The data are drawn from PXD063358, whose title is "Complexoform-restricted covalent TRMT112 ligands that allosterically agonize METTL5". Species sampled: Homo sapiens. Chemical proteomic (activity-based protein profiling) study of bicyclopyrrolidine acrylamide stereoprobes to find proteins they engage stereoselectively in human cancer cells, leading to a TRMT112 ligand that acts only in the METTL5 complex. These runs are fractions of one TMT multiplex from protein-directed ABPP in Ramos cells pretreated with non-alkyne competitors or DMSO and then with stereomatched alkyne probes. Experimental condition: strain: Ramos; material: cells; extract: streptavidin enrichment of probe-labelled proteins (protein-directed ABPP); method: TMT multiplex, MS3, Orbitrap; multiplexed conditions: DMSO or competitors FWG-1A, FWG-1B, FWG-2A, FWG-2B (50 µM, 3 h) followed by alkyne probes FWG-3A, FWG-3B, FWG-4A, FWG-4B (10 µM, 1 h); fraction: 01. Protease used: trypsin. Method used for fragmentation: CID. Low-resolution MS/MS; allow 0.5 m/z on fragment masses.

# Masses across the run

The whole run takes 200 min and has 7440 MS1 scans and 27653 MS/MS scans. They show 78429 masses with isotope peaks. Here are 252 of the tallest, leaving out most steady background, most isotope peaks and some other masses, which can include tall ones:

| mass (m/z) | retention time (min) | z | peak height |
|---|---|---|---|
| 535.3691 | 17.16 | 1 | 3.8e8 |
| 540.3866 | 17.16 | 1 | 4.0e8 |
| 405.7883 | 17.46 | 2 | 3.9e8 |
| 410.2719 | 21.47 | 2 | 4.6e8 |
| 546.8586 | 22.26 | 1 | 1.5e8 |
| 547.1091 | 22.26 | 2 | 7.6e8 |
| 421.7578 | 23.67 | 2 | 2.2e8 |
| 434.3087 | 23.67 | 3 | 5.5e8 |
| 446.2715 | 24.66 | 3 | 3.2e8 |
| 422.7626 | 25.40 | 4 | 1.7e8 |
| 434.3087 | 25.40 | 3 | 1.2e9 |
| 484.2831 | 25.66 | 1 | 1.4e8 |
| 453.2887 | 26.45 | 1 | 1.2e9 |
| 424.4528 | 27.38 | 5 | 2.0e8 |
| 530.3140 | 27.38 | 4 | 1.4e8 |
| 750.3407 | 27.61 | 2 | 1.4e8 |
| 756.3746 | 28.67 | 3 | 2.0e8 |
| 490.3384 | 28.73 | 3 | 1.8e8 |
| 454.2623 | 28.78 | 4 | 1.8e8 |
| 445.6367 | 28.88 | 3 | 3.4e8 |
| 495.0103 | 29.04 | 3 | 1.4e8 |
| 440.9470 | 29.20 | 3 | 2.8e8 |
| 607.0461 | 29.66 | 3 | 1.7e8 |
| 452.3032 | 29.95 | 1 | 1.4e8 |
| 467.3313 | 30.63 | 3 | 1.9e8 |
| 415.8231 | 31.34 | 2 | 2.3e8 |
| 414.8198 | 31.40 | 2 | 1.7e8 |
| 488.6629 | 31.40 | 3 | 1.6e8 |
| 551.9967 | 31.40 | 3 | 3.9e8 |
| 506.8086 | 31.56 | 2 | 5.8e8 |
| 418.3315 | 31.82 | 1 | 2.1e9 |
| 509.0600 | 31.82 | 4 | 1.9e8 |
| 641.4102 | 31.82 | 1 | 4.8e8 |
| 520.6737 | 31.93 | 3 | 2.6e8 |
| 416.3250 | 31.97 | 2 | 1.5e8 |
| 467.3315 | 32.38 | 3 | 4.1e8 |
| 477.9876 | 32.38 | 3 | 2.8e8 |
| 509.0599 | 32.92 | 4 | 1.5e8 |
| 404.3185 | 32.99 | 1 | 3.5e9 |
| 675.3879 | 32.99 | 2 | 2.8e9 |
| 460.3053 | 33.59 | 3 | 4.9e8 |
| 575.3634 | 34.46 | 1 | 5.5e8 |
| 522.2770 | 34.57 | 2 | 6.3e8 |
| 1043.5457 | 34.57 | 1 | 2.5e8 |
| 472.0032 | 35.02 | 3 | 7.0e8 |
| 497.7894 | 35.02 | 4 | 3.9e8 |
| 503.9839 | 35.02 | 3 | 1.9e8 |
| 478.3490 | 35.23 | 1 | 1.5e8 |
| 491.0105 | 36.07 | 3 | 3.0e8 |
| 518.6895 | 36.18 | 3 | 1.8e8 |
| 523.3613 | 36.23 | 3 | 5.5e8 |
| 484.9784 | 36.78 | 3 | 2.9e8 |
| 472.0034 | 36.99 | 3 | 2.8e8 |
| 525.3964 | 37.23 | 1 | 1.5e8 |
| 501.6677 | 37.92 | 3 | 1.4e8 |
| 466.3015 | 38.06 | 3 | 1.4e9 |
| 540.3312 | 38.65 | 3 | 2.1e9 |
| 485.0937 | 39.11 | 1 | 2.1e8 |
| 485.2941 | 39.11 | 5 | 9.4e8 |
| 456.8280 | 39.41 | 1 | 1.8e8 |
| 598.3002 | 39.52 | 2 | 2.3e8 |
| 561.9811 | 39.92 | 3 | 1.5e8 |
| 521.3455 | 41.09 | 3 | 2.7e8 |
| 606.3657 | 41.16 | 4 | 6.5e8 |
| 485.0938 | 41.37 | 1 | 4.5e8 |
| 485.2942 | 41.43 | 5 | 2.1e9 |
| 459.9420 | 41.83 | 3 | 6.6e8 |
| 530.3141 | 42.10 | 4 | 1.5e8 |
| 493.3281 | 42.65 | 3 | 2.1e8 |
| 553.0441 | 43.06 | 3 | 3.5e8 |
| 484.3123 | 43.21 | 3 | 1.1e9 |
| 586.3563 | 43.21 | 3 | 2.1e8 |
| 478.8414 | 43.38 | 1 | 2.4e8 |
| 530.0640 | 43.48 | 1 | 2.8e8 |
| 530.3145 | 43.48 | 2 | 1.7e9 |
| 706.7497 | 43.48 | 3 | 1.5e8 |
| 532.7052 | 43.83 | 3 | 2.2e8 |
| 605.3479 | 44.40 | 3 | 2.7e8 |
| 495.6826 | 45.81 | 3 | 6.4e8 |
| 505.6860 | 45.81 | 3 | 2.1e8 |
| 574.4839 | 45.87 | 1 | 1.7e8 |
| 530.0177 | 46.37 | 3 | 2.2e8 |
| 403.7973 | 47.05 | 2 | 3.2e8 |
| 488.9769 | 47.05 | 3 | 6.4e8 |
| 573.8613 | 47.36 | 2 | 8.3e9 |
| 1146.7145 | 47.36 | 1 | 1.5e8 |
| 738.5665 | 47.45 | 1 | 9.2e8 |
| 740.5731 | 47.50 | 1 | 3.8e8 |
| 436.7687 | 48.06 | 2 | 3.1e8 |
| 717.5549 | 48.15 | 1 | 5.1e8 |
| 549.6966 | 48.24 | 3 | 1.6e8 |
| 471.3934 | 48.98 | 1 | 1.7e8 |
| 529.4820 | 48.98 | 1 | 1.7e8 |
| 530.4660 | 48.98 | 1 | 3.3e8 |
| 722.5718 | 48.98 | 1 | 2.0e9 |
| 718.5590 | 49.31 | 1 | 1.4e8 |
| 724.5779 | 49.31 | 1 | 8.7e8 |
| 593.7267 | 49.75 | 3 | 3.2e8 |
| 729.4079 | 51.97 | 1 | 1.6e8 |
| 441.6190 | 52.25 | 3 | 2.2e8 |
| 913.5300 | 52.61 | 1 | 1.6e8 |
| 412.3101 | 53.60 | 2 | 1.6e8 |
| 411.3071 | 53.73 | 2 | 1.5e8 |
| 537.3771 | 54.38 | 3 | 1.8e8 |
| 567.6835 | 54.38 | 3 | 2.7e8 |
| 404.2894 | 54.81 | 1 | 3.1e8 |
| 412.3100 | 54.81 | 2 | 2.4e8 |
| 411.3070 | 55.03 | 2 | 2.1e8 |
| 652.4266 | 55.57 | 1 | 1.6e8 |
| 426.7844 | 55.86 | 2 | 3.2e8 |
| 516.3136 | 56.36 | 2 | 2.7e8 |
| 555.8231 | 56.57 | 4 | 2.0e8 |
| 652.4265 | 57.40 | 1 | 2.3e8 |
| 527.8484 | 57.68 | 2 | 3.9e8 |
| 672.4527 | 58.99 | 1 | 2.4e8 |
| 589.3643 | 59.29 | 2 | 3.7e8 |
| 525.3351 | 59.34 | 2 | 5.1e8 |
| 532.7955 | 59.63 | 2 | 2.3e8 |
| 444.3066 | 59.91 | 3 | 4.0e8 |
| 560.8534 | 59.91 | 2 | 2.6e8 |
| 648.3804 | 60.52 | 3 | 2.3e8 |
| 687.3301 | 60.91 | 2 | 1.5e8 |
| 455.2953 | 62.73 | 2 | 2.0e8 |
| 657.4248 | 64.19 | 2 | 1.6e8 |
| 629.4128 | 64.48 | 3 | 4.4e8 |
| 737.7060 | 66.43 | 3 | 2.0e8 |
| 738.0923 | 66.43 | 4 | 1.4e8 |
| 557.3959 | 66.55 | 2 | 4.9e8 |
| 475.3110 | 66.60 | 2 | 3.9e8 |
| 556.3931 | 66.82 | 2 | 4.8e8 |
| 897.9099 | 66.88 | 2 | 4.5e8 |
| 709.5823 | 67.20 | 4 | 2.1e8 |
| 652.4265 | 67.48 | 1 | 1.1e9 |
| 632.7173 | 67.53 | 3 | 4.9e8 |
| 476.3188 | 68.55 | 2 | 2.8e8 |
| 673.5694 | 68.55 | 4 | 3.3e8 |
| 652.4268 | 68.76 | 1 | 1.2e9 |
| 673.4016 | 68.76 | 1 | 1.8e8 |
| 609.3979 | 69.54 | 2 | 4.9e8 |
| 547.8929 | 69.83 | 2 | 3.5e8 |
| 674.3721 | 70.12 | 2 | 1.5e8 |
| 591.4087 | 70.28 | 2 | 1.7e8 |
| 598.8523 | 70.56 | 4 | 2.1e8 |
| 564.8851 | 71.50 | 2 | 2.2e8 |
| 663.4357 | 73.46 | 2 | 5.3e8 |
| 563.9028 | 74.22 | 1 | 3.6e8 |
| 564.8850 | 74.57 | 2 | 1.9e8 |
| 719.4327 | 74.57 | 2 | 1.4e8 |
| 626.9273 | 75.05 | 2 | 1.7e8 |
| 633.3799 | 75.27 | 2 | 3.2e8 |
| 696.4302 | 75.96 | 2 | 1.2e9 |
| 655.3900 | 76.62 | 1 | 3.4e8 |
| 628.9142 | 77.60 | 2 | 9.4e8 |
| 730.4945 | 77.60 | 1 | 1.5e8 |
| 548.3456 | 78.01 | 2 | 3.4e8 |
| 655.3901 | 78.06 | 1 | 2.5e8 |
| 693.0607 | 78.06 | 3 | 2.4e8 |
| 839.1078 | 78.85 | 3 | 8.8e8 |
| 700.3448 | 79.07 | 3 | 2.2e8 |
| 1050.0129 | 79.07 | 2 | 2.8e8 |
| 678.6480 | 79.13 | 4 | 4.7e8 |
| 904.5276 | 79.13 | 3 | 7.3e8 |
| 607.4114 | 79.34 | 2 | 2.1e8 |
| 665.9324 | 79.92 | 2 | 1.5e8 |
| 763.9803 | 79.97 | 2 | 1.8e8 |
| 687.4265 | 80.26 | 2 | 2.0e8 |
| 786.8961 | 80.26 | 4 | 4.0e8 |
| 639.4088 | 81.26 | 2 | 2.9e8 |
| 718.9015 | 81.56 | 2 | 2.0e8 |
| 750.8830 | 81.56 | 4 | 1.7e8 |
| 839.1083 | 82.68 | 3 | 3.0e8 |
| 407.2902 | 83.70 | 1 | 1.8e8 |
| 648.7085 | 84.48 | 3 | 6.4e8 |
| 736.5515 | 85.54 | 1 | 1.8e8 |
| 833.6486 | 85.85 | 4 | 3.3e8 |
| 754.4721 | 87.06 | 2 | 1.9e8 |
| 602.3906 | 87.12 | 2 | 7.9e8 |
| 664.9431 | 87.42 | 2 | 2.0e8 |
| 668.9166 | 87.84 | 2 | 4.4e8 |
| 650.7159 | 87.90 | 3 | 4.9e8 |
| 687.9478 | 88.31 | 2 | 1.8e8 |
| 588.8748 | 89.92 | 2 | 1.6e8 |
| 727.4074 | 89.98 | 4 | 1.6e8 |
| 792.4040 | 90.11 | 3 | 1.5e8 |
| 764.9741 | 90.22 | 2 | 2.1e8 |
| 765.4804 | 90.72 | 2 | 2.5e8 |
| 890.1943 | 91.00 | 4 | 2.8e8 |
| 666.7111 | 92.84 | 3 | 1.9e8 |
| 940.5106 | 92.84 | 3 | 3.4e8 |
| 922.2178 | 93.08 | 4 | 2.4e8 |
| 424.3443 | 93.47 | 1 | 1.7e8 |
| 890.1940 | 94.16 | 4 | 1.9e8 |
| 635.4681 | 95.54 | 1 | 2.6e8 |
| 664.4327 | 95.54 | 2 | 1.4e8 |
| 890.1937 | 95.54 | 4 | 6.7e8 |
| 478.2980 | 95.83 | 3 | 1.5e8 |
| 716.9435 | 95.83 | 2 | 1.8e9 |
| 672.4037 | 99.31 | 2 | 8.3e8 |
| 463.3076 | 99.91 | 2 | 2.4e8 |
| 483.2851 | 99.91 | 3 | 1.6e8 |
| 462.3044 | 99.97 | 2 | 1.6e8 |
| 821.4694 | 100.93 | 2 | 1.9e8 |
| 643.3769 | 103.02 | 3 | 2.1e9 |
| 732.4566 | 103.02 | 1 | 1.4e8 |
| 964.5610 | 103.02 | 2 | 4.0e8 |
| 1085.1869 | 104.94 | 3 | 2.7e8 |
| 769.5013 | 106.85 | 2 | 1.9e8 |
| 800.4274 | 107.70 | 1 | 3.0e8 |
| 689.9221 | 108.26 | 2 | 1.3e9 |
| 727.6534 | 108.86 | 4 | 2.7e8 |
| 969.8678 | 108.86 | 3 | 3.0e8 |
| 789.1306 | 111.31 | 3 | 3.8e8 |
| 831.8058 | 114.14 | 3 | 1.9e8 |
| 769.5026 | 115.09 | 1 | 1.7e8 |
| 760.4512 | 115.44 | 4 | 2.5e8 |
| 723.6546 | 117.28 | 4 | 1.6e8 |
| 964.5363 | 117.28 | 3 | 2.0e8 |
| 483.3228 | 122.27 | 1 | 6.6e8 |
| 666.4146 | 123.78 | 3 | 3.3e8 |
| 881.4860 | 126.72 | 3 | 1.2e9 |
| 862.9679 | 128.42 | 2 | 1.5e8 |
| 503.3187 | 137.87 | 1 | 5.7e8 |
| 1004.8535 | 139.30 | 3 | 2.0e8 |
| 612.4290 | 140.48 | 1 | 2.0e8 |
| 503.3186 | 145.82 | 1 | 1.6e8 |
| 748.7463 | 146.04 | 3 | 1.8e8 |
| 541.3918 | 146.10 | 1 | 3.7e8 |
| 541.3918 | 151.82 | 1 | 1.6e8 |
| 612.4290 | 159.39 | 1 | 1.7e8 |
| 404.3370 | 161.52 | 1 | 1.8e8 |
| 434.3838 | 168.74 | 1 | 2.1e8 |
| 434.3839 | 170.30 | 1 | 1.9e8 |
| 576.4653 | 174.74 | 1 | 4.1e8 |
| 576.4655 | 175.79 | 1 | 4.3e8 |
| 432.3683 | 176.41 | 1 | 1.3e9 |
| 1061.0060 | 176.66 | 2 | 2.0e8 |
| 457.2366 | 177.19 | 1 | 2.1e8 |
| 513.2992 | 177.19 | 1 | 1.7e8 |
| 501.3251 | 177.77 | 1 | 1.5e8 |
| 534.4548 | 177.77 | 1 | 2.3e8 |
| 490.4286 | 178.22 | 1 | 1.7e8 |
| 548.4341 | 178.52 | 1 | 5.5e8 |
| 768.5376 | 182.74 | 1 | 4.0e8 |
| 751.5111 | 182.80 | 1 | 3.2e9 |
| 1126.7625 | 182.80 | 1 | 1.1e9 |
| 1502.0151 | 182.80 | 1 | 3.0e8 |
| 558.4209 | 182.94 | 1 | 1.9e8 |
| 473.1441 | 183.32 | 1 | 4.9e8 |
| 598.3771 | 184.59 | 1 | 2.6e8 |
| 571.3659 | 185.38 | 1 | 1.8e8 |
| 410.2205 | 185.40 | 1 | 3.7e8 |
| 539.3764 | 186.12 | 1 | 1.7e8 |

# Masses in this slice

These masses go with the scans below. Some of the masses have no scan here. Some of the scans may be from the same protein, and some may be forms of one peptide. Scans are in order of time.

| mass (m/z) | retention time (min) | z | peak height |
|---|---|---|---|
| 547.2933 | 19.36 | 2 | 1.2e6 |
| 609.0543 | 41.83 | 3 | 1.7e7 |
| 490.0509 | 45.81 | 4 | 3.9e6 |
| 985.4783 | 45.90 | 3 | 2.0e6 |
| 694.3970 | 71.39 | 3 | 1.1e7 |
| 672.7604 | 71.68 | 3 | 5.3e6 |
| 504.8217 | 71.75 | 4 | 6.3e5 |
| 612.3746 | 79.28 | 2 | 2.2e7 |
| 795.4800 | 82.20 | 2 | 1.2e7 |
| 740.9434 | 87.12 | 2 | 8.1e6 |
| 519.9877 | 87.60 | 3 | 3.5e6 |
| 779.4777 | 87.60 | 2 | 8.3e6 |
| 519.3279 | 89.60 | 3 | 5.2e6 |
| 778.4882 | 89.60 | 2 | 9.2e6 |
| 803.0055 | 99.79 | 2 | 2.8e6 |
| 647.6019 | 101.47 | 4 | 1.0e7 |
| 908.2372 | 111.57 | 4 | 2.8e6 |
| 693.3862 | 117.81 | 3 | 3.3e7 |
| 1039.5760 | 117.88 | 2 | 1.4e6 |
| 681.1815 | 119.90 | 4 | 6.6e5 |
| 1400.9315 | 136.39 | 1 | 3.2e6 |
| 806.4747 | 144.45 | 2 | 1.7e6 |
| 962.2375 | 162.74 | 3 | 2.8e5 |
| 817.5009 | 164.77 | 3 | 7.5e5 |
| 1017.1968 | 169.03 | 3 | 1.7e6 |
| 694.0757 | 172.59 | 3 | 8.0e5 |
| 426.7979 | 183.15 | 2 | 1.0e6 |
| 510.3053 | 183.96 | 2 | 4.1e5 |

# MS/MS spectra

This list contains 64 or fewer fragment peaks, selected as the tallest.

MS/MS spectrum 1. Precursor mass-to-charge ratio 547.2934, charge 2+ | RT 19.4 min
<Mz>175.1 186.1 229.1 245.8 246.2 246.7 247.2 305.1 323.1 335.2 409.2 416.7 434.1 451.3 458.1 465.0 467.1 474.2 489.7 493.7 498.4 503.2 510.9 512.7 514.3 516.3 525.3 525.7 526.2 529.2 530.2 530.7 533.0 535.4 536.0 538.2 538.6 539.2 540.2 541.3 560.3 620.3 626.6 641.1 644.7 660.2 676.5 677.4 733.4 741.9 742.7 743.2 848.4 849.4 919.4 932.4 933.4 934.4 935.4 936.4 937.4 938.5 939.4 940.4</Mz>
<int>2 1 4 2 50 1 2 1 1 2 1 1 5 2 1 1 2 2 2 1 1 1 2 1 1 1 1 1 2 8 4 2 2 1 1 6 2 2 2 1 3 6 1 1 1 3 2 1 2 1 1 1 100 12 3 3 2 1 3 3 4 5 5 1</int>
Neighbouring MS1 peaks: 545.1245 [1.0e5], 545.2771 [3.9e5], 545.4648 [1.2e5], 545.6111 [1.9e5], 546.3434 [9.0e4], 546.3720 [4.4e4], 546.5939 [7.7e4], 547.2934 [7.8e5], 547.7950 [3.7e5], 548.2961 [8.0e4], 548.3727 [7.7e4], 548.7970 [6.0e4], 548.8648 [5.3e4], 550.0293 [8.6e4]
Fragment ions: 175.1: y1 | 246.2: y2 | 434.1: b1 | 474.2: y4 | 538.2: parent-H2O++ | 620.3: b3 | 660.2: y6 | 848.4: b5 | 849.4: b5 iso1 | 919.4: b6
Top candidate: [TMTpro]-EGELDAR, 85%
Protein: Sororin (CDCA5, Q96FF9)

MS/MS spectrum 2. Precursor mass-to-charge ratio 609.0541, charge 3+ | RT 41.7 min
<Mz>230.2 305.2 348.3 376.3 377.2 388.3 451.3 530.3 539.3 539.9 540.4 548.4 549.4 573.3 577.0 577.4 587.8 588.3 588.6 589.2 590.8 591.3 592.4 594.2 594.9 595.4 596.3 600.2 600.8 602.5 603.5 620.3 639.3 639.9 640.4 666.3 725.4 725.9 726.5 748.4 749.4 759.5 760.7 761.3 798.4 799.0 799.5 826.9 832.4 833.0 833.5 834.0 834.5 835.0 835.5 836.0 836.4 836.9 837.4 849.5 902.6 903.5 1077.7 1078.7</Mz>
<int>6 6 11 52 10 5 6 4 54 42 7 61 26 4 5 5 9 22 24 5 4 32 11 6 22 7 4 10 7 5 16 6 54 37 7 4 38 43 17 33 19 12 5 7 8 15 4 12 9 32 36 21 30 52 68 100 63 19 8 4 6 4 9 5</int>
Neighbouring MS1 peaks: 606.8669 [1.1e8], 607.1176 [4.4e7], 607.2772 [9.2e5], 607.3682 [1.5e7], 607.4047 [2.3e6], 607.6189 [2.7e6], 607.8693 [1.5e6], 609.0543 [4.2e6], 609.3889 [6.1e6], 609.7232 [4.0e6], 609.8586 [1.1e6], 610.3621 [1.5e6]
Fragment ions: 348.3: a1 | 376.3: b1 | 377.2: b1 iso1 | 451.3: y1 | 539.3: y4++ | 548.4: y2 | 549.4: y2 iso1 | 602.5: b3-H2O | 603.5: y5++ | 620.3: b3 | 639.3: b6++ | 725.9: y7++ | 748.4: b4 | 749.4: b4 iso1 | 1077.7: y4 | 1078.7: y4 iso1
Top candidate: [TMTpro]-APFQPK[TMTpro]PK[TMTpro], 95%
Protein: WD repeat-containing protein 46 (WDR46, O15213)

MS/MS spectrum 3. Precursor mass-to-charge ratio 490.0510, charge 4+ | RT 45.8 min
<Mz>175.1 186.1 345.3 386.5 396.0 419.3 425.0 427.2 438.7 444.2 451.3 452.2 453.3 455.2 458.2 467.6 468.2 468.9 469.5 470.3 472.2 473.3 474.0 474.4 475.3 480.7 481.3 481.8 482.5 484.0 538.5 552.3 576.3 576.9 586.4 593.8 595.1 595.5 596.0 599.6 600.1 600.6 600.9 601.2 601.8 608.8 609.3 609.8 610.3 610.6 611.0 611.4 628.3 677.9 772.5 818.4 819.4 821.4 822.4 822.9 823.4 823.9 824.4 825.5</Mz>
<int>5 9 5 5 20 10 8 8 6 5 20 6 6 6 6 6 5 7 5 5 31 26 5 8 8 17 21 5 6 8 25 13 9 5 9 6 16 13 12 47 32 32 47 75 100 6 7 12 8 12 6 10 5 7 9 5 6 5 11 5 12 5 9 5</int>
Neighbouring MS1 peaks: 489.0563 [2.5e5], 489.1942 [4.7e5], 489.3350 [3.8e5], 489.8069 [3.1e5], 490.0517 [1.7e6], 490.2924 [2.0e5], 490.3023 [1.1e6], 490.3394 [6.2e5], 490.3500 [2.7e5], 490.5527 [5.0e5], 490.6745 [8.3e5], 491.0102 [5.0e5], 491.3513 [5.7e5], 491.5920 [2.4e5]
Fragment ions: 175.1: y1 | 345.3: y3 | 451.3: y8++ | 538.5: b8+++ | 576.3: b9+++ | 586.4: y5 | 772.5: y7
Top candidate: [TMTpro]-RK[TMTpro]YESVLQLGR, 95%
Protein: Arfaptin-2 (ARFIP2, P53365)

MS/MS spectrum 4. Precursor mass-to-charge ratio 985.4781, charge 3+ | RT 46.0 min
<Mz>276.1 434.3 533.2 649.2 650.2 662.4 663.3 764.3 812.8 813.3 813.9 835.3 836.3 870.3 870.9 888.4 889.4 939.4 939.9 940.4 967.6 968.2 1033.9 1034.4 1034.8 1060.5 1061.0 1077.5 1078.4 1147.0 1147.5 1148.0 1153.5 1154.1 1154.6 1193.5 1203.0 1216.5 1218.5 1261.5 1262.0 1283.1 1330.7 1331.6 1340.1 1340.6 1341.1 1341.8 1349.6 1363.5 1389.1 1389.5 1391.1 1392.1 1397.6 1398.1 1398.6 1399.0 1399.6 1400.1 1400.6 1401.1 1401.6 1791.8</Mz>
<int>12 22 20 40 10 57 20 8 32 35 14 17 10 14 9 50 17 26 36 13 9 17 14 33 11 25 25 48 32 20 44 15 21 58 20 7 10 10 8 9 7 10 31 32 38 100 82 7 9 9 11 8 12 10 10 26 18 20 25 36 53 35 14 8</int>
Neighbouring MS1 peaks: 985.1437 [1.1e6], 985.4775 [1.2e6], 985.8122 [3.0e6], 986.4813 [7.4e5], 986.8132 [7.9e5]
Fragment ions: 276.1: y2 | 434.3: b1 | 533.2: b2 | 649.2: y5 | 650.2: y5 iso1 | 662.4: b3 | 663.3: b3 iso1 | 764.3: y6 | 813.3: y11++ | 835.3: y7 | 836.3: y7 iso1 | 870.3: y12++ | 888.4: b5 | 889.4: b5 iso1 | 939.9: b11++ | 1034.4: y15++ | 1061.0: b13++ | 1077.5: y9 | 1078.4: y9 iso1 | 1147.5: y17++ | 1154.1: b15++ | 1218.5: b16++ | 1261.5: y19++ | 1283.1: b17++ | 1330.7: b9 | 1331.6: b18-H2O++ or b18-NH3++ | 1340.6: b18++ | 1391.1: b19++
Top candidate: [TMTpro]-EVEPEPTEDK[TMTpro]DLEADEEDTR, 99%
Protein: Eukaryotic translation initiation factor 2 subunit 2 (EIF2S2, P20042)

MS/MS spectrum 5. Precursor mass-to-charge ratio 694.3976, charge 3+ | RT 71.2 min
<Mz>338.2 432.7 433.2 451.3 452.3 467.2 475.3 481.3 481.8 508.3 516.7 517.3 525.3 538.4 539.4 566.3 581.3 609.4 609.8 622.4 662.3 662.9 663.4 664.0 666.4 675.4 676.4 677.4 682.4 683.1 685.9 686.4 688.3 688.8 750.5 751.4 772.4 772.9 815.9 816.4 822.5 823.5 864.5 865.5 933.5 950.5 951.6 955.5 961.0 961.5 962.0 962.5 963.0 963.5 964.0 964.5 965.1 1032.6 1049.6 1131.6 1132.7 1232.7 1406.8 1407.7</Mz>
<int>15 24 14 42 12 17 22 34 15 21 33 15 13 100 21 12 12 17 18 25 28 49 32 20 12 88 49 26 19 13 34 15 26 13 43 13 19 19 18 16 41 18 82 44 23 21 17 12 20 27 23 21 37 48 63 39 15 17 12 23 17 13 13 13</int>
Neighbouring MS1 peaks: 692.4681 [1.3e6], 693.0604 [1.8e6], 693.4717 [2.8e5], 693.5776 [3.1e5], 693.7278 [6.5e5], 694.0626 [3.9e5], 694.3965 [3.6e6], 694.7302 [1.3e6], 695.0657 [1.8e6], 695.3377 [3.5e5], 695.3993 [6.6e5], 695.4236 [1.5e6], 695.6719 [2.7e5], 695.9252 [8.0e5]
Fragment ions: 338.2: y3++ | 451.3: y1 | 452.3: y1 iso1 | 475.3: b2 | 481.3: b6++ | 516.7: b7++ | 525.3: y6++ | 538.4: y2 | 539.4: y2 iso1 | 566.3: b8++ | 609.8: y8++ | 622.4: b3 | 666.4: y9++ | 675.4: y3 | 676.4: y3 iso1 | 750.5: b4 | 751.4: b4 iso1 | 772.4: b11++ | 815.9: b12++ | 822.5: y4 | 823.5: y4 iso1 | 864.5: b5 | 865.5: b5 iso1 | 933.5: y5-NH3 | 950.5: y5 | 961.5: b6 | 1032.6: b7 | 1049.6: y6 | 1131.6: b8 | 1132.7: b8 iso1 | 1406.8: b10 | 1407.7: b10 iso1
Top candidate: [TMTpro]-GLFQNPAVQFHSK[TMTpro], 99%
Protein: FAD synthase (FLAD1, Q8NFF5)

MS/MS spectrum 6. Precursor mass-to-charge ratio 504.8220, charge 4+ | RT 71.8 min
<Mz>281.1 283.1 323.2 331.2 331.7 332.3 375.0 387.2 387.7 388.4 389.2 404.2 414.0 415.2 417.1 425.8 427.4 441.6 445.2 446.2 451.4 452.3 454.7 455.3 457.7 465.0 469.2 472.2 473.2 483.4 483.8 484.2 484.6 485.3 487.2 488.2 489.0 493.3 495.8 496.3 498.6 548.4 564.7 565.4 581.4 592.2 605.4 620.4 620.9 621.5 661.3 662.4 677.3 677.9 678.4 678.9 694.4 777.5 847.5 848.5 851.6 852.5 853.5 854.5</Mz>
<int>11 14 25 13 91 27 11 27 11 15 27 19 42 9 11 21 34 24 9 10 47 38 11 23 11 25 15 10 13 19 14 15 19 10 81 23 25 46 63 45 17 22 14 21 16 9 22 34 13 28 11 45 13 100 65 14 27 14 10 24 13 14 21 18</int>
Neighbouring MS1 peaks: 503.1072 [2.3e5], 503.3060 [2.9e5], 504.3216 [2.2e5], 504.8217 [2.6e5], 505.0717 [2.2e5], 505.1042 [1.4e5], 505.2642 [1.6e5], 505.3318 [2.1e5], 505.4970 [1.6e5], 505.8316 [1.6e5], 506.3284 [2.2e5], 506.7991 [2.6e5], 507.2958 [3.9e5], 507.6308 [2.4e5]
Fragment ions: 331.7: y3++ | 389.2: y4++ | 404.2: b4++ or y5+++ | 451.4: y1 | 565.4: y2 | 581.4: b2 | 605.4: y5++ | 620.4: b5++ | 662.4: y3 | 677.9: b6++ | 694.4: b3 | 777.5: y4
Top candidate: [TMTpro]-YLILK[TMTpro]DPNK[TMTpro], 99%
Protein: Eukaryotic translation initiation factor 3 subunit D (EIF3D, O15371)

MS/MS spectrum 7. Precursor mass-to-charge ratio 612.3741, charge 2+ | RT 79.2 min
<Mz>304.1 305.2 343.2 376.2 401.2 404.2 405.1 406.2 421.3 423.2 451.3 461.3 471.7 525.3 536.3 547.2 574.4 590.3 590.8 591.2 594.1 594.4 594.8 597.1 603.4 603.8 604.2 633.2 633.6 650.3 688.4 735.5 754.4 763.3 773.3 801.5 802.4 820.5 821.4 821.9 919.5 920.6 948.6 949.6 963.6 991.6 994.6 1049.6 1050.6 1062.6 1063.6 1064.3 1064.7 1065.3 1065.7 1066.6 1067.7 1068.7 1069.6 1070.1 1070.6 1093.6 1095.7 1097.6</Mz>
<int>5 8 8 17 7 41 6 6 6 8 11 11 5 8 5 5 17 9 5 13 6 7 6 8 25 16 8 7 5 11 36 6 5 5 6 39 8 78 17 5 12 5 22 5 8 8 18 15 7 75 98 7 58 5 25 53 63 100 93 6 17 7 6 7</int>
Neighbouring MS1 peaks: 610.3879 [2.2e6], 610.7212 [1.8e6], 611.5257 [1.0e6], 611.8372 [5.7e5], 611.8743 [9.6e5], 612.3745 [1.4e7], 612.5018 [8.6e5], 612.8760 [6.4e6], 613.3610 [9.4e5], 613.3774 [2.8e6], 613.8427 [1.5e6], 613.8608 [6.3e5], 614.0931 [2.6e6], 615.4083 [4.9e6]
Fragment ions: 376.2: a1 | 404.2: b1 | 405.1: b1 iso1 | 406.2: y3-NH3 | 423.2: y3 | 461.3: b2 | 536.3: y4 | 574.4: b3 | 603.4: parent-H2O++ | 633.2: y5-NH3 | 650.3: y5 | 688.4: b4 | 801.5: b5 | 820.5: y7 | 821.4: y7 iso1 | 948.6: b6 | 949.6: b6 iso1 | 1049.6: b7 | 1050.6: b7 iso1
Top candidate: [TMTpro]-VGINIFTR, 99%
Protein: Avidin (AVD, P02701, Gallus gallus), a common contaminant

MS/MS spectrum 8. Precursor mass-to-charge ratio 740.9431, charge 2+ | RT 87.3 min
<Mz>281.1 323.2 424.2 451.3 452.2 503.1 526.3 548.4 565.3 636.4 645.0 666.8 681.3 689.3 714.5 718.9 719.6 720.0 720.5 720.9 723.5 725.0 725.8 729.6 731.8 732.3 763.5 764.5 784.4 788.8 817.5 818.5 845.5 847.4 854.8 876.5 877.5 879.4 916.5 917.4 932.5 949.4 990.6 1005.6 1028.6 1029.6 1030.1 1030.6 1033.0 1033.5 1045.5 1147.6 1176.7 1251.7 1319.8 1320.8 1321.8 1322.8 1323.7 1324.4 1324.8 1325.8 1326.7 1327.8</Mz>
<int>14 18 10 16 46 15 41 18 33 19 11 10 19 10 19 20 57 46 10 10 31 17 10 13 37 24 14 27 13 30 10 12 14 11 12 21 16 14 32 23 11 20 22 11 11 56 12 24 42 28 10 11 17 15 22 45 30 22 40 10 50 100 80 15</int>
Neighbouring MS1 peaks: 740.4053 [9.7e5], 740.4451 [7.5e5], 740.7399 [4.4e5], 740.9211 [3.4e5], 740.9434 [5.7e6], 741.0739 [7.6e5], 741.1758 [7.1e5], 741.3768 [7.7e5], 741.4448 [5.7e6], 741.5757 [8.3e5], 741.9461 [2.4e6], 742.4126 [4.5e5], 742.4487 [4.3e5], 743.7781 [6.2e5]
Fragment ions: 424.2: a1 | 452.2: b1 | 565.3: b2 | 636.4: b3 | 731.8: parent-H2O++ | 764.5: b4 | 845.5: y7 | 916.5: y8 | 917.4: y8 iso1 | 1005.6: b6 | 1029.6: y9 | 1176.7: b8-NH3
Top candidate: [TMTpro]-FIAQLQTSIR, 99%
Protein: Polyamine-modulated factor 1 (PMF1, Q6P1K2)

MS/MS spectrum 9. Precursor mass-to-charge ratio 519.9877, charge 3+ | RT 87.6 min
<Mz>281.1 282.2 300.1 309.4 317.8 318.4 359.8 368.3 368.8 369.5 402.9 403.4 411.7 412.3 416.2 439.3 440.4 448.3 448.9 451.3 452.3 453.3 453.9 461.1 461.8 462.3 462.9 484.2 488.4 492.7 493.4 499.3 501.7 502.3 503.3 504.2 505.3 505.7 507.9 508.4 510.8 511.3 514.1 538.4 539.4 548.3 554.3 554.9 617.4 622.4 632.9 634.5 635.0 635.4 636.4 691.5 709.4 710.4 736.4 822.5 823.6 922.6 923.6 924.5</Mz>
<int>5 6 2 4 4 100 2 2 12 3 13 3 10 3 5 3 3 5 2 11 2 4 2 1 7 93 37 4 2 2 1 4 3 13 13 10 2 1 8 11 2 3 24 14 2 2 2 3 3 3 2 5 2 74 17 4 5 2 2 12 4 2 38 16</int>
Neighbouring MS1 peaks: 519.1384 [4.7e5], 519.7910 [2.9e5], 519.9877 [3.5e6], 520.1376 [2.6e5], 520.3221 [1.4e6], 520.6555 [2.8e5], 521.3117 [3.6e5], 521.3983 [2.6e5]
Fragment ions: 318.4: y3++ | 368.8: y4++ | 402.9: b5-H2O++ | 411.7: b5++ | 451.3: y1 | 452.3: y1 iso1 | 462.3: b6++ | 510.8: b7++ | 514.1: parent-H2O+++ | 538.4: y2 | 539.4: y2 iso1 | 554.3: b8++ | 617.4: y3-H2O | 622.4: b3 | 635.4: y3 | 636.4: y3 iso1 | 691.5: b4-H2O | 709.4: b4 | 710.4: b4 iso1 | 736.4: y4 | 822.5: b5 | 823.6: b5 iso1 | 923.6: b6 | 924.5: b6 iso1
Top candidate: [TMTpro]-LGFSLTPSK[TMTpro], 99%
Protein: Coilin (COIL, P38432)

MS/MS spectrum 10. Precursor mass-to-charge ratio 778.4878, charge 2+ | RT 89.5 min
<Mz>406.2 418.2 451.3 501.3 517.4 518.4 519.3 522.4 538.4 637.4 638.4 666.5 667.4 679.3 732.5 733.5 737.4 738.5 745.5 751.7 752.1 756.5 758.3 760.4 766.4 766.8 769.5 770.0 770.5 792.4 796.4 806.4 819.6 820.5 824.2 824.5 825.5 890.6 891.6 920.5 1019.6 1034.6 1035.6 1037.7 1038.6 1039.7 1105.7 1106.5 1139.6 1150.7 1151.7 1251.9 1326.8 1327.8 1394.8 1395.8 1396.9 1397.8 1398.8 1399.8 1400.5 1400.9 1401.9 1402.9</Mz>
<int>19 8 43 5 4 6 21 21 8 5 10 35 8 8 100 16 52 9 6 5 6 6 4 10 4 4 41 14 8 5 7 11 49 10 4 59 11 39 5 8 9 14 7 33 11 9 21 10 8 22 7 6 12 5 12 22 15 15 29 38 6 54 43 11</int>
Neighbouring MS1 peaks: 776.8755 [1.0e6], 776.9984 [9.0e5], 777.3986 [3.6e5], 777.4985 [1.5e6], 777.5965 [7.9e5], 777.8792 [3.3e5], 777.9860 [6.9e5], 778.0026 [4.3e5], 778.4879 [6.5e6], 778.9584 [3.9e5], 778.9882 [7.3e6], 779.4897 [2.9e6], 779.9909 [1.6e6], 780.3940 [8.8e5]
Fragment ions: 406.2: b1 | 451.3: y1 | 501.3: b2-H2O | 519.3: b2 or y7++ | 522.4: y2 | 638.4: a3 | 666.5: b3 | 667.4: b3 iso1 | 732.5: y4 | 733.5: y4 iso1 | 737.4: b4 | 738.5: b4 iso1 | 769.5: parent-H2O++ | 806.4: b5-H2O | 819.6: y5 | 820.5: y5 iso1 | 824.5: b5 | 825.5: b5 iso1 | 890.6: y6 | 891.6: y6 iso1 | 1019.6: y7-H2O | 1034.6: b7 | 1035.6: b7 iso1 | 1037.7: y7 | 1038.6: y7 iso1 | 1105.7: b8 | 1106.5: b8 iso1 | 1150.7: y8 | 1151.7: y8 iso1
Top candidate: [TMTpro]-TLFASPLAK[TMTpro], 99%
Protein: Nuclear envelope pore membrane protein POM 121 (POM121, Q96HA1)

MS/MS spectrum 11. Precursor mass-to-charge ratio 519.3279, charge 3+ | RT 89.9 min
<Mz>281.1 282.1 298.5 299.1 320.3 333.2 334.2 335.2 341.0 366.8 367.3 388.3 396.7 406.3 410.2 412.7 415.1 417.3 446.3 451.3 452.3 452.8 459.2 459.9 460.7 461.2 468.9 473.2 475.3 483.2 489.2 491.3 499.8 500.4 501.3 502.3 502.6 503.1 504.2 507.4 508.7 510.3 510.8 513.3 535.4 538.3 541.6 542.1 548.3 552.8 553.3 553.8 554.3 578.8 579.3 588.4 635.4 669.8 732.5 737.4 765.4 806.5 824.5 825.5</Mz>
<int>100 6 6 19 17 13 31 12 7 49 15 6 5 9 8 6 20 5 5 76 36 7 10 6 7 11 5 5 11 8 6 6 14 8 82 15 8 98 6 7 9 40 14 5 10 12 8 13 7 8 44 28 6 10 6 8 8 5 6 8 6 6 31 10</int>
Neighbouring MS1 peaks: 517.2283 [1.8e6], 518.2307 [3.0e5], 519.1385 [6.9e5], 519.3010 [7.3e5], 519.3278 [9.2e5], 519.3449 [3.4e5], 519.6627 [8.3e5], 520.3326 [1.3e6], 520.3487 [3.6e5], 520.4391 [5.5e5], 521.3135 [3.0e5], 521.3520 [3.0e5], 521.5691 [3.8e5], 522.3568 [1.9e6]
Same neutral mass as scan 10, at another charge and at about the same time. Recurring here: that scan's b1, b4, b5, y1 and y4.
Fragment ions: 366.8: y4++ | 406.3: b1 | 410.2: y5++ | 451.3: y1 | 461.2: b6++ | 491.3: a2 | 501.3: b2-H2O | 502.3: b2-H2O iso1 | 553.3: b8++ | 635.4: y3 | 732.5: y4 | 737.4: b4 | 824.5: b5 | 825.5: b5 iso1
Top candidate: [TMTpro]-TLFASPLAK[TMTpro], 98%
Protein: Nuclear envelope pore membrane protein POM 121 (POM121, Q96HA1)

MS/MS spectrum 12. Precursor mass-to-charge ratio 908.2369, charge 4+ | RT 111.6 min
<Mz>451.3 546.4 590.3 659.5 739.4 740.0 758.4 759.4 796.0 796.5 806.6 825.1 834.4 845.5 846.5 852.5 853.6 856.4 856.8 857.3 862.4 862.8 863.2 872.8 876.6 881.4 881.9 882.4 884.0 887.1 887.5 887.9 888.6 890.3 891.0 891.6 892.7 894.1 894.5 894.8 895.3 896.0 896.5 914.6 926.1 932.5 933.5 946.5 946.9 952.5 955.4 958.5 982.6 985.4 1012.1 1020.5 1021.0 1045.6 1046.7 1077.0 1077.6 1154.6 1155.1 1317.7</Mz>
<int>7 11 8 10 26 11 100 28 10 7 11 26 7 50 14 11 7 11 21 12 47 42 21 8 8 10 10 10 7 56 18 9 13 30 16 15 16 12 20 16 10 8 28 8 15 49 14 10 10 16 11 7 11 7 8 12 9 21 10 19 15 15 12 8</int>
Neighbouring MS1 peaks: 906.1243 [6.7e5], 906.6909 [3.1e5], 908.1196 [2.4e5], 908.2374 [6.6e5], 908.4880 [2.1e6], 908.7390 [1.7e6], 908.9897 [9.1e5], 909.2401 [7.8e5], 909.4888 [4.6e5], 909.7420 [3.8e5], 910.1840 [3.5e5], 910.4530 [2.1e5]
Fragment ions: 590.3: y5 | 739.4: y11++ | 758.4: y7 | 759.4: y7 iso1 | 796.0: y12++ | 825.1: b15-H2O++ | 845.5: y8 | 846.5: y8 iso1 | 852.5: y13++ | 862.4: b20+++ | 914.6: y9-H2O | 926.1: y14++ | 932.5: y9 | 933.5: y9 iso1 | 958.5: b23+++ | 982.6: y15++ | 1020.5: b18++ | 1045.6: y10 | 1046.7: y10 iso1 | 1077.0: b19++ | 1154.6: y18++
Top candidate: IITHPNFNGNTLDNDIM[Oxidation]LIK[TMTpro]LSSPATLNSR, 90%
Protein: Trypsin (P00761, Sus scrofa), a common contaminant

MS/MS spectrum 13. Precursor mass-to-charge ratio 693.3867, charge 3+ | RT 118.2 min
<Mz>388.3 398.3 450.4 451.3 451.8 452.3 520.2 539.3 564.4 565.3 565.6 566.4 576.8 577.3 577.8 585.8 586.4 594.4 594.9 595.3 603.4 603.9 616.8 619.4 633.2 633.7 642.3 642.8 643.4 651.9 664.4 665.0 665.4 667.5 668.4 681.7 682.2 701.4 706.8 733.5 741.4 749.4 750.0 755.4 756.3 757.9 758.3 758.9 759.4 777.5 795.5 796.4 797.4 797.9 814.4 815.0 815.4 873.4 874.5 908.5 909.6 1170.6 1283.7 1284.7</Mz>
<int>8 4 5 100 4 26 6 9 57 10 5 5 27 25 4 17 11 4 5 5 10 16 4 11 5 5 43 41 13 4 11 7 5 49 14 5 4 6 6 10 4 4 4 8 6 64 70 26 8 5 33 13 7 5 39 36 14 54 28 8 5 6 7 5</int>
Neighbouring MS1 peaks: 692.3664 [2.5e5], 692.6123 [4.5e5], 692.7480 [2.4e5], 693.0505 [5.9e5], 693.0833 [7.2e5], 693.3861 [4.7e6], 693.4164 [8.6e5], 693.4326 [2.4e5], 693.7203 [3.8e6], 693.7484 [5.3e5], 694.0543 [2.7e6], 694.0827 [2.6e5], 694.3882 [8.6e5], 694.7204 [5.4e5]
Fragment ions: 398.3: y4++ | 451.3: y1 | 564.4: y2 | 565.3: y2 iso1 | 576.8: b9-H2O++ | 585.8: b9++ | 594.4: y8-H2O++ | 603.4: y8++ | 642.3: b10++ | 667.5: y3 | 668.4: y3 iso1 | 758.3: b12++ | 777.5: y4-H2O | 795.5: y4 | 796.4: y4 iso1 | 814.4: b13++ | 873.4: b6 | 874.5: b6 iso1 | 908.5: y5 | 909.6: y5 iso1 | 1170.6: b9 | 1283.7: b10 | 1284.7: b10 iso1
Top candidate: [TMTpro]-SSGSSYPSLLQCLK[TMTpro], 90%
Protein: Trypsin (P00761, Sus scrofa), a common contaminant

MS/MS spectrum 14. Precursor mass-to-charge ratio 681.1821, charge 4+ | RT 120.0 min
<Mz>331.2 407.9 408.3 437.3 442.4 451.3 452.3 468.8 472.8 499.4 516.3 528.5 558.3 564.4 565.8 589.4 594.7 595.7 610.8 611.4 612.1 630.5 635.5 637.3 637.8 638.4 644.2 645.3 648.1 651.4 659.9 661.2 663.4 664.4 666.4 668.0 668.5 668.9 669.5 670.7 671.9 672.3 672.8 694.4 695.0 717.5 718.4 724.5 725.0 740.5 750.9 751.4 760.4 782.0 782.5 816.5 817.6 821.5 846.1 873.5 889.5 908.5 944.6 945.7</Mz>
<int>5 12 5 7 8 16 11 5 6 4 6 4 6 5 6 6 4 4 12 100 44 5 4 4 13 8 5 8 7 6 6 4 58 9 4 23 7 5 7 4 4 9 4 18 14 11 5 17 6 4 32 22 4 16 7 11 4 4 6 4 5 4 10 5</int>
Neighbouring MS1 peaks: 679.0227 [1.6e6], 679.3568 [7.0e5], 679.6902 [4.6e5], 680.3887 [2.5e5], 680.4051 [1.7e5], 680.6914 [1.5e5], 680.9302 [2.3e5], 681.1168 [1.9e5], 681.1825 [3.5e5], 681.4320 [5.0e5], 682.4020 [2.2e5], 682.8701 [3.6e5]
Fragment ions: 442.4: y2++ | 451.3: y1 | 637.8: b10++ | 668.0: y6++ | 694.4: b11++ | 717.5: b4 | 718.4: b4 iso1 | 724.5: y7++ | 750.9: b12++ | 782.0: y8++ | 816.5: b5 | 817.6: b5 iso1 | 846.1: y9++ | 873.5: b6 | 944.6: b7 | 945.7: b7 iso1
Top candidate: [TMTpro]-VTLVVGASQDIIPQLK[TMTpro]K[TMTpro], 99%
Protein: Catechol O-methyltransferase (COMT, P21964)

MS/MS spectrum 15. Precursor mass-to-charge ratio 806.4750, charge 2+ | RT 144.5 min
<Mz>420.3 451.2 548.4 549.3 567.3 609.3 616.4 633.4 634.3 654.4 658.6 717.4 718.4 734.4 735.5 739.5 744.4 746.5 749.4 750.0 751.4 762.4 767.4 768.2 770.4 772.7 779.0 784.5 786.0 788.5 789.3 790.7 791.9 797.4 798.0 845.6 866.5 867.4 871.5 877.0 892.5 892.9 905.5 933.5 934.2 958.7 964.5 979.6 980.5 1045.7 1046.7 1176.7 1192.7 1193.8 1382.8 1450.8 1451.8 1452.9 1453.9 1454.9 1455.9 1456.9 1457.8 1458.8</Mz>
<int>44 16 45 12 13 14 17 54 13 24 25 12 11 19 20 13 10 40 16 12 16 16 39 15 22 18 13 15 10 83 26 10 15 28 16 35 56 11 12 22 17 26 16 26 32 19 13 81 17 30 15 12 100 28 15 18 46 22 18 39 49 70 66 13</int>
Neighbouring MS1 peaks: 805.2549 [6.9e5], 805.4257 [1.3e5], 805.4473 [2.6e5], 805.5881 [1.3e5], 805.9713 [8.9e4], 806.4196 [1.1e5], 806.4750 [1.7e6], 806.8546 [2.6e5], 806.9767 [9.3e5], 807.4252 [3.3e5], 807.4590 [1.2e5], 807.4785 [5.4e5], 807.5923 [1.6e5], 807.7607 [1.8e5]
Fragment ions: 420.3: b1 | 567.3: b2 | 616.4: y5-NH3 | 633.4: y5 | 634.3: y5 iso1 | 654.4: b3 | 739.5: a4 | 746.5: y6 | 749.4: b4-H2O | 767.4: b4 | 768.2: b4 iso1 | 797.4: parent-H2O++ | 845.6: y7 | 866.5: b5 | 867.4: b5 iso1 | 958.7: y8 | 979.6: b6 | 980.5: b6 iso1 | 1045.7: y9 | 1046.7: y9 iso1 | 1192.7: y10 | 1193.8: y10 iso1
Top candidate: [TMTpro]-DFSLVLPLTFR, 99%
Protein: NLR family CARD domain-containing protein 3 (NLRC3, Q7RTR2)

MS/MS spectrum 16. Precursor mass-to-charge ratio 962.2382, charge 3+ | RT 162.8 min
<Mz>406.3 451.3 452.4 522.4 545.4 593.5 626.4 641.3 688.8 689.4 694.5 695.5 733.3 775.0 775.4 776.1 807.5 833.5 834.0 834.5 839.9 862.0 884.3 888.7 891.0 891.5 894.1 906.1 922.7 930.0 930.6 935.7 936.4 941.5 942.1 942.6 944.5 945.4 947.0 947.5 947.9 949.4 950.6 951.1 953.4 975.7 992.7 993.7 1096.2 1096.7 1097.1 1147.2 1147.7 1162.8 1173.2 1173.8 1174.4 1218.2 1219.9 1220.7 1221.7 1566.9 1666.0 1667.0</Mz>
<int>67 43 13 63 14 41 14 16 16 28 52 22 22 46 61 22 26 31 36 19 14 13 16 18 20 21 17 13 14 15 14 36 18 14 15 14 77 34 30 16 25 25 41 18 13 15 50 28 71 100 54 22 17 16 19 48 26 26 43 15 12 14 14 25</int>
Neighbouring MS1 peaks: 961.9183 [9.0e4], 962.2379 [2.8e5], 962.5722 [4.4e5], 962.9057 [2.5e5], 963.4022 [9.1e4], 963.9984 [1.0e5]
Fragment ions: 406.3: b1 | 451.3: y1 | 452.4: y1 iso1 | 522.4: y2 | 593.5: y3 | 694.5: y4 | 775.0: b12-H2O++ | 807.5: y5 | 834.0: b13++ | 862.0: b14++ | 935.7: y6 | 947.0: b16++ | 975.7: b17++ or y7-NH3 | 992.7: y7 | 993.7: y7 iso1 | 1096.2: b19++ | 1162.8: y9 | 1173.2: b21-H2O++ | 1219.9: y10 | 1220.7: y10 iso1 | 1566.9: b12 | 1666.0: b13
Top candidate: [TMTpro]-TPPPELLQTLTAVGGIGQLTAAK[TMTpro], 99%
Protein: Huntingtin (HTT, P42858)

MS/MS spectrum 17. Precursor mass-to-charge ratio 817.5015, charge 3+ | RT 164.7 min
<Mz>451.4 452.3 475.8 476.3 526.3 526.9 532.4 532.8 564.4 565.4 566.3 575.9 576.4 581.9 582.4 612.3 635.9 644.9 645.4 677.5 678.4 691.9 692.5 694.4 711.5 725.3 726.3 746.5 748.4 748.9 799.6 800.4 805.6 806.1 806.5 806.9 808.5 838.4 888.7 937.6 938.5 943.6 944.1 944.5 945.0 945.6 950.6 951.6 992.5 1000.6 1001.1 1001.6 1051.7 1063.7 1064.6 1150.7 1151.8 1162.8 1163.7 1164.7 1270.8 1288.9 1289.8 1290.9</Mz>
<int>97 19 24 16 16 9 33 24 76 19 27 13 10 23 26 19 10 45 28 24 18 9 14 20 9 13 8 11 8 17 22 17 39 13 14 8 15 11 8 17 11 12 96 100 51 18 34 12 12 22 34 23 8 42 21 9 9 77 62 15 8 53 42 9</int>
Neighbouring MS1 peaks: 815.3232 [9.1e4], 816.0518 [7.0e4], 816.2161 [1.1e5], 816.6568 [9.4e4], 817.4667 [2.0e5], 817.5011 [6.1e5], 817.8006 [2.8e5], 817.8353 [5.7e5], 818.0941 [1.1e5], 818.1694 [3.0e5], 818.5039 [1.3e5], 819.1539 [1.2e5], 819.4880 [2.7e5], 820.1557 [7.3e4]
Fragment ions: 451.4: y1 | 452.3: y1 iso1 | 564.4: y2 | 565.4: y2 iso1 | 581.9: b8++ | 644.9: y9++ | 677.5: y3 | 694.4: y10++ | 746.5: b4 | 805.6: y4 | 944.5: b15++ | 950.6: b6 | 951.6: b6 iso1 | 1001.1: b16++ | 1063.7: b7 | 1064.6: b7 iso1 | 1162.8: b8 | 1163.7: b8 iso1 | 1288.9: y9 | 1289.8: y9 iso1
Top candidate: [TMTpro]-TLQVFGIVPDGTLQLLK[TMTpro], 99%
Protein: S-phase kinase-associated protein 2 (SKP2, Q13309)

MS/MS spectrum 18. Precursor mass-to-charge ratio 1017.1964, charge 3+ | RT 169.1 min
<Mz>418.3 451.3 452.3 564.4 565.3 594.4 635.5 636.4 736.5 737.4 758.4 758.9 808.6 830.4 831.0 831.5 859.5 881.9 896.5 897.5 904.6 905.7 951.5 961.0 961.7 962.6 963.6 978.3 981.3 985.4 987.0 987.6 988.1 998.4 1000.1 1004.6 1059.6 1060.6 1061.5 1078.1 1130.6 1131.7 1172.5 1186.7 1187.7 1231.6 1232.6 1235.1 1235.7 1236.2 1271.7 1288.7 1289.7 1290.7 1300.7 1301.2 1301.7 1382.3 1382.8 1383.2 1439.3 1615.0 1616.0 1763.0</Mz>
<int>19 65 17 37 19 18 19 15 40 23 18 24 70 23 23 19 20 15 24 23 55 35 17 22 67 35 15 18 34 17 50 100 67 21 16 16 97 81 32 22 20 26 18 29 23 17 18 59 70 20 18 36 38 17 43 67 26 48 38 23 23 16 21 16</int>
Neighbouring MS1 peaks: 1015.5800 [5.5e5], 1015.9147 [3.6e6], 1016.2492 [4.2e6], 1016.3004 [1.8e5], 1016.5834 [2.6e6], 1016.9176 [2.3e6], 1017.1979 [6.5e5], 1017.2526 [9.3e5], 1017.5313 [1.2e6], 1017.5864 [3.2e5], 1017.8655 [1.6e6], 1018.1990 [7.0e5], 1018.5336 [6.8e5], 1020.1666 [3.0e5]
Fragment ions: 418.3: b1 | 451.3: y3 | 452.3: y3 iso1 | 564.4: y4 | 635.5: y5 | 736.5: y6 or b5 | 758.4: b14++ | 881.9: b16++ | 896.5: y7 | 904.6: b7 | 905.7: b7 iso1 | 951.5: b18-H2O++ | 961.7: b8 | 962.6: b8 iso1 | 987.0: b19-H2O++ | 1059.6: y8 | 1060.6: y8 iso1 | 1130.6: y9 | 1186.7: b11 | 1187.7: b11 iso1 | 1231.6: y10 | 1271.7: y11-NH3 | 1288.7: y11 | 1615.0: b15
Top candidate: [TMTpro]-LGFGGPAGPGASLEVFGTAYC[Carbamidomethyl]TALYLR, 99%
Protein: Glycerol-3-phosphate phosphatase (PGP, A6NDG6)

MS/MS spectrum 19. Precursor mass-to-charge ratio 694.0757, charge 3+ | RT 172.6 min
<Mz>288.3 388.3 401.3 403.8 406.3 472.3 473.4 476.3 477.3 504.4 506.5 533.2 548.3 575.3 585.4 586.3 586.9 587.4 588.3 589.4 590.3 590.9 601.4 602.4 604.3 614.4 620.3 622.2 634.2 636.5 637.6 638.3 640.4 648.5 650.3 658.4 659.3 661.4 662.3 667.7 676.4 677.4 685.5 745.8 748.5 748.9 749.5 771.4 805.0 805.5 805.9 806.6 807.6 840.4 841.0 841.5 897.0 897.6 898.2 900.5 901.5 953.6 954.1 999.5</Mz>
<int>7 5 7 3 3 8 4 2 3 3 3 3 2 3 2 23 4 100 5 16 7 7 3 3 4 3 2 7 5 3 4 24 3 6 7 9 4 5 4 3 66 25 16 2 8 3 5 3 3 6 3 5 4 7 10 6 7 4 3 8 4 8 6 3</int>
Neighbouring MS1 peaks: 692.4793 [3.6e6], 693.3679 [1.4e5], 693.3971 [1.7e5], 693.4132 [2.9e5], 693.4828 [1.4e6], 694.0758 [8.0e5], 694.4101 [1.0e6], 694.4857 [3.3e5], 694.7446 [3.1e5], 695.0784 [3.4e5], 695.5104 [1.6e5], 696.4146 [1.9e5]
Fragment ions: 288.3: y2 | 401.3: y3 | 472.3: y4 | 585.4: y5 | 636.5: b3 | 638.3: y11++ | 771.4: y7 | 841.0: b13++ | 900.5: y8 | 901.5: y8 iso1 | 999.5: y9
Top candidate: [TMTpro]-AFILGFQVEDALALIR, 90%
Protein: RNA-binding protein PNO1 (PNO1, Q9NRX1)

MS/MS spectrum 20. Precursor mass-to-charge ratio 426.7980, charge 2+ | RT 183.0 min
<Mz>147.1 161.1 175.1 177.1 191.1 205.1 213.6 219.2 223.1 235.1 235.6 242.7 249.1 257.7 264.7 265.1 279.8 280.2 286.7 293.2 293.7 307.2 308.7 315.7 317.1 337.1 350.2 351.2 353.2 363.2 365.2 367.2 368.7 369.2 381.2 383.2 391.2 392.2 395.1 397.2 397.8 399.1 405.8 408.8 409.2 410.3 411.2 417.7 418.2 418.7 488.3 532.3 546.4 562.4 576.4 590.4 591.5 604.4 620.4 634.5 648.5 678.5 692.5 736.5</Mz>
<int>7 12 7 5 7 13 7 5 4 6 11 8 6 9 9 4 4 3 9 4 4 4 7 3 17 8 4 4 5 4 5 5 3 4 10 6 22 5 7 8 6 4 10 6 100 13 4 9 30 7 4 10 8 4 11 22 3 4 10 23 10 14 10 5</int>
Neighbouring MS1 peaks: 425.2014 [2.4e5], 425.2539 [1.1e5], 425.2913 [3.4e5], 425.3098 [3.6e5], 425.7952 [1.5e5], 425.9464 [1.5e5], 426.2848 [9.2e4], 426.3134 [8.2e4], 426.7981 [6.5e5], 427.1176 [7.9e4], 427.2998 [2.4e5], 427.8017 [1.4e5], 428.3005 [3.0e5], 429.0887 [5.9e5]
Fragment ions: no ion series assigned
Top candidate: unknown

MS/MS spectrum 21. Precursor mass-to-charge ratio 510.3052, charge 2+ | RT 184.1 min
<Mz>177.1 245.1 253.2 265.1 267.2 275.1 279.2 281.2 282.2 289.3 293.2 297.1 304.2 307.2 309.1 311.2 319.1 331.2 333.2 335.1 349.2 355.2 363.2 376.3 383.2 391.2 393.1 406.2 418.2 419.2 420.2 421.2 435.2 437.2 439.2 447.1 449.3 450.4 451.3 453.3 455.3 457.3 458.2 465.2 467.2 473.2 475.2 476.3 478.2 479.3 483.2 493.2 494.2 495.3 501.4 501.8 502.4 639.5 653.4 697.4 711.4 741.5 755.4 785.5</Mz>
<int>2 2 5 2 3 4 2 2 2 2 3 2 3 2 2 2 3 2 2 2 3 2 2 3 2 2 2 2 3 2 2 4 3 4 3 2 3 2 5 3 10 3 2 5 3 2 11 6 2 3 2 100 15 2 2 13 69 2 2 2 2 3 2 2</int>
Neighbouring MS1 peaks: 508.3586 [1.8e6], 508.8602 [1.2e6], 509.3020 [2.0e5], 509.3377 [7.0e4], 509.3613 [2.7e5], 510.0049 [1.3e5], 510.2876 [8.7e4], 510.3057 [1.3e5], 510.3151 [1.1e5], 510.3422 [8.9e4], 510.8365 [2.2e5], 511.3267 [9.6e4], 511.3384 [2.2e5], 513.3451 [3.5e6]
Fragment ions: no ion series assigned
Top candidate: none found

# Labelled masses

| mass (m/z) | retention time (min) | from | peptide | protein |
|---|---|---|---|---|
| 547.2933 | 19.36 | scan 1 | [TMTpro]-EGELDAR | CDCA5 |
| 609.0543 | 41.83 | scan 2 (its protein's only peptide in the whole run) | [TMTpro]-APFQPK[TMTpro]PK[TMTpro] | WDR46 (rests on one peptide) |
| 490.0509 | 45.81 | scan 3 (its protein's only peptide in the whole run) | [TMTpro]-RK[TMTpro]YESVLQLGR | ARFIP2 (rests on one peptide) |
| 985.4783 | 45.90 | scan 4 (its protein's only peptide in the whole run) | [TMTpro]-EVEPEPTEDK[TMTpro]DLEADEEDTR | EIF2S2 (rests on one peptide) |
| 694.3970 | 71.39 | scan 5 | [TMTpro]-GLFQNPAVQFHSK[TMTpro] | FLAD1 |
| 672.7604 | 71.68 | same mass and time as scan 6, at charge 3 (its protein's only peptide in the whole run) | [TMTpro]-YLILK[TMTpro]DPNK[TMTpro] | EIF3D (rests on one peptide) |
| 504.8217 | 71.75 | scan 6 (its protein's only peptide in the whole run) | [TMTpro]-YLILK[TMTpro]DPNK[TMTpro] | EIF3D (rests on one peptide) |
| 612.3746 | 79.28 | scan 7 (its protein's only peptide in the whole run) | [TMTpro]-VGINIFTR | AVD of Gallus gallus, a contaminant (rests on one peptide) |
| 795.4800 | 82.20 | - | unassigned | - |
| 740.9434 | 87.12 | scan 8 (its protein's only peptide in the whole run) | [TMTpro]-FIAQLQTSIR | PMF1 (rests on one peptide) |
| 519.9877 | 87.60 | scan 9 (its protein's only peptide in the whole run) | [TMTpro]-LGFSLTPSK[TMTpro] | COIL (rests on one peptide) |
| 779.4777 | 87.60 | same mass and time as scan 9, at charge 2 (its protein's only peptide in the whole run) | [TMTpro]-LGFSLTPSK[TMTpro] | COIL (rests on one peptide) |
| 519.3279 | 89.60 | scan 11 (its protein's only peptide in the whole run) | [TMTpro]-TLFASPLAK[TMTpro] | POM121 (rests on one peptide) |
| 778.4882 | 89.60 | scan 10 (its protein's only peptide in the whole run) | [TMTpro]-TLFASPLAK[TMTpro] | POM121 (rests on one peptide) |
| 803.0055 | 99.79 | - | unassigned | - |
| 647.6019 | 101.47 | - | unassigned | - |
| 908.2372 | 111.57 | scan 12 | IITHPNFNGNTLDNDIM[Oxidation]LIK[TMTpro]LSSPATLNSR | Trypsin (P00761) of Sus scrofa, a contaminant |
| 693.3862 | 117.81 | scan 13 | [TMTpro]-SSGSSYPSLLQCLK[TMTpro] | Trypsin (P00761) of Sus scrofa, a contaminant |
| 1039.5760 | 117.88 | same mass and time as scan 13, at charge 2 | [TMTpro]-SSGSSYPSLLQCLK[TMTpro] | Trypsin (P00761) of Sus scrofa, a contaminant |
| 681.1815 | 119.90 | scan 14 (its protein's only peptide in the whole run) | [TMTpro]-VTLVVGASQDIIPQLK[TMTpro]K[TMTpro] | COMT (rests on one peptide) |
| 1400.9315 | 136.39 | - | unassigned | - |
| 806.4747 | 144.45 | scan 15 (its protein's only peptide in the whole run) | [TMTpro]-DFSLVLPLTFR | NLRC3 (rests on one peptide) |
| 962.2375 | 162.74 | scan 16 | [TMTpro]-TPPPELLQTLTAVGGIGQLTAAK[TMTpro] | HTT |
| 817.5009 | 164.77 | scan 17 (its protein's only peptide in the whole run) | [TMTpro]-TLQVFGIVPDGTLQLLK[TMTpro] | SKP2 (rests on one peptide) |
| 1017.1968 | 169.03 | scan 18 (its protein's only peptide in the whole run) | [TMTpro]-LGFGGPAGPGASLEVFGTAYC[Carbamidomethyl]TALYLR | PGP (rests on one peptide) |
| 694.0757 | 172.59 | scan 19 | [TMTpro]-AFILGFQVEDALALIR | PNO1 |
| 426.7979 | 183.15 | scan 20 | unassigned | - |
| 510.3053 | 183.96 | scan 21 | unassigned | - |

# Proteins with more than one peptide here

- Scans 12 and 13: 2 peptides of Trypsin (P00761, Sus scrofa), a common contaminant. These scans cover residues 78-107 and 134-147 of its 231 residues.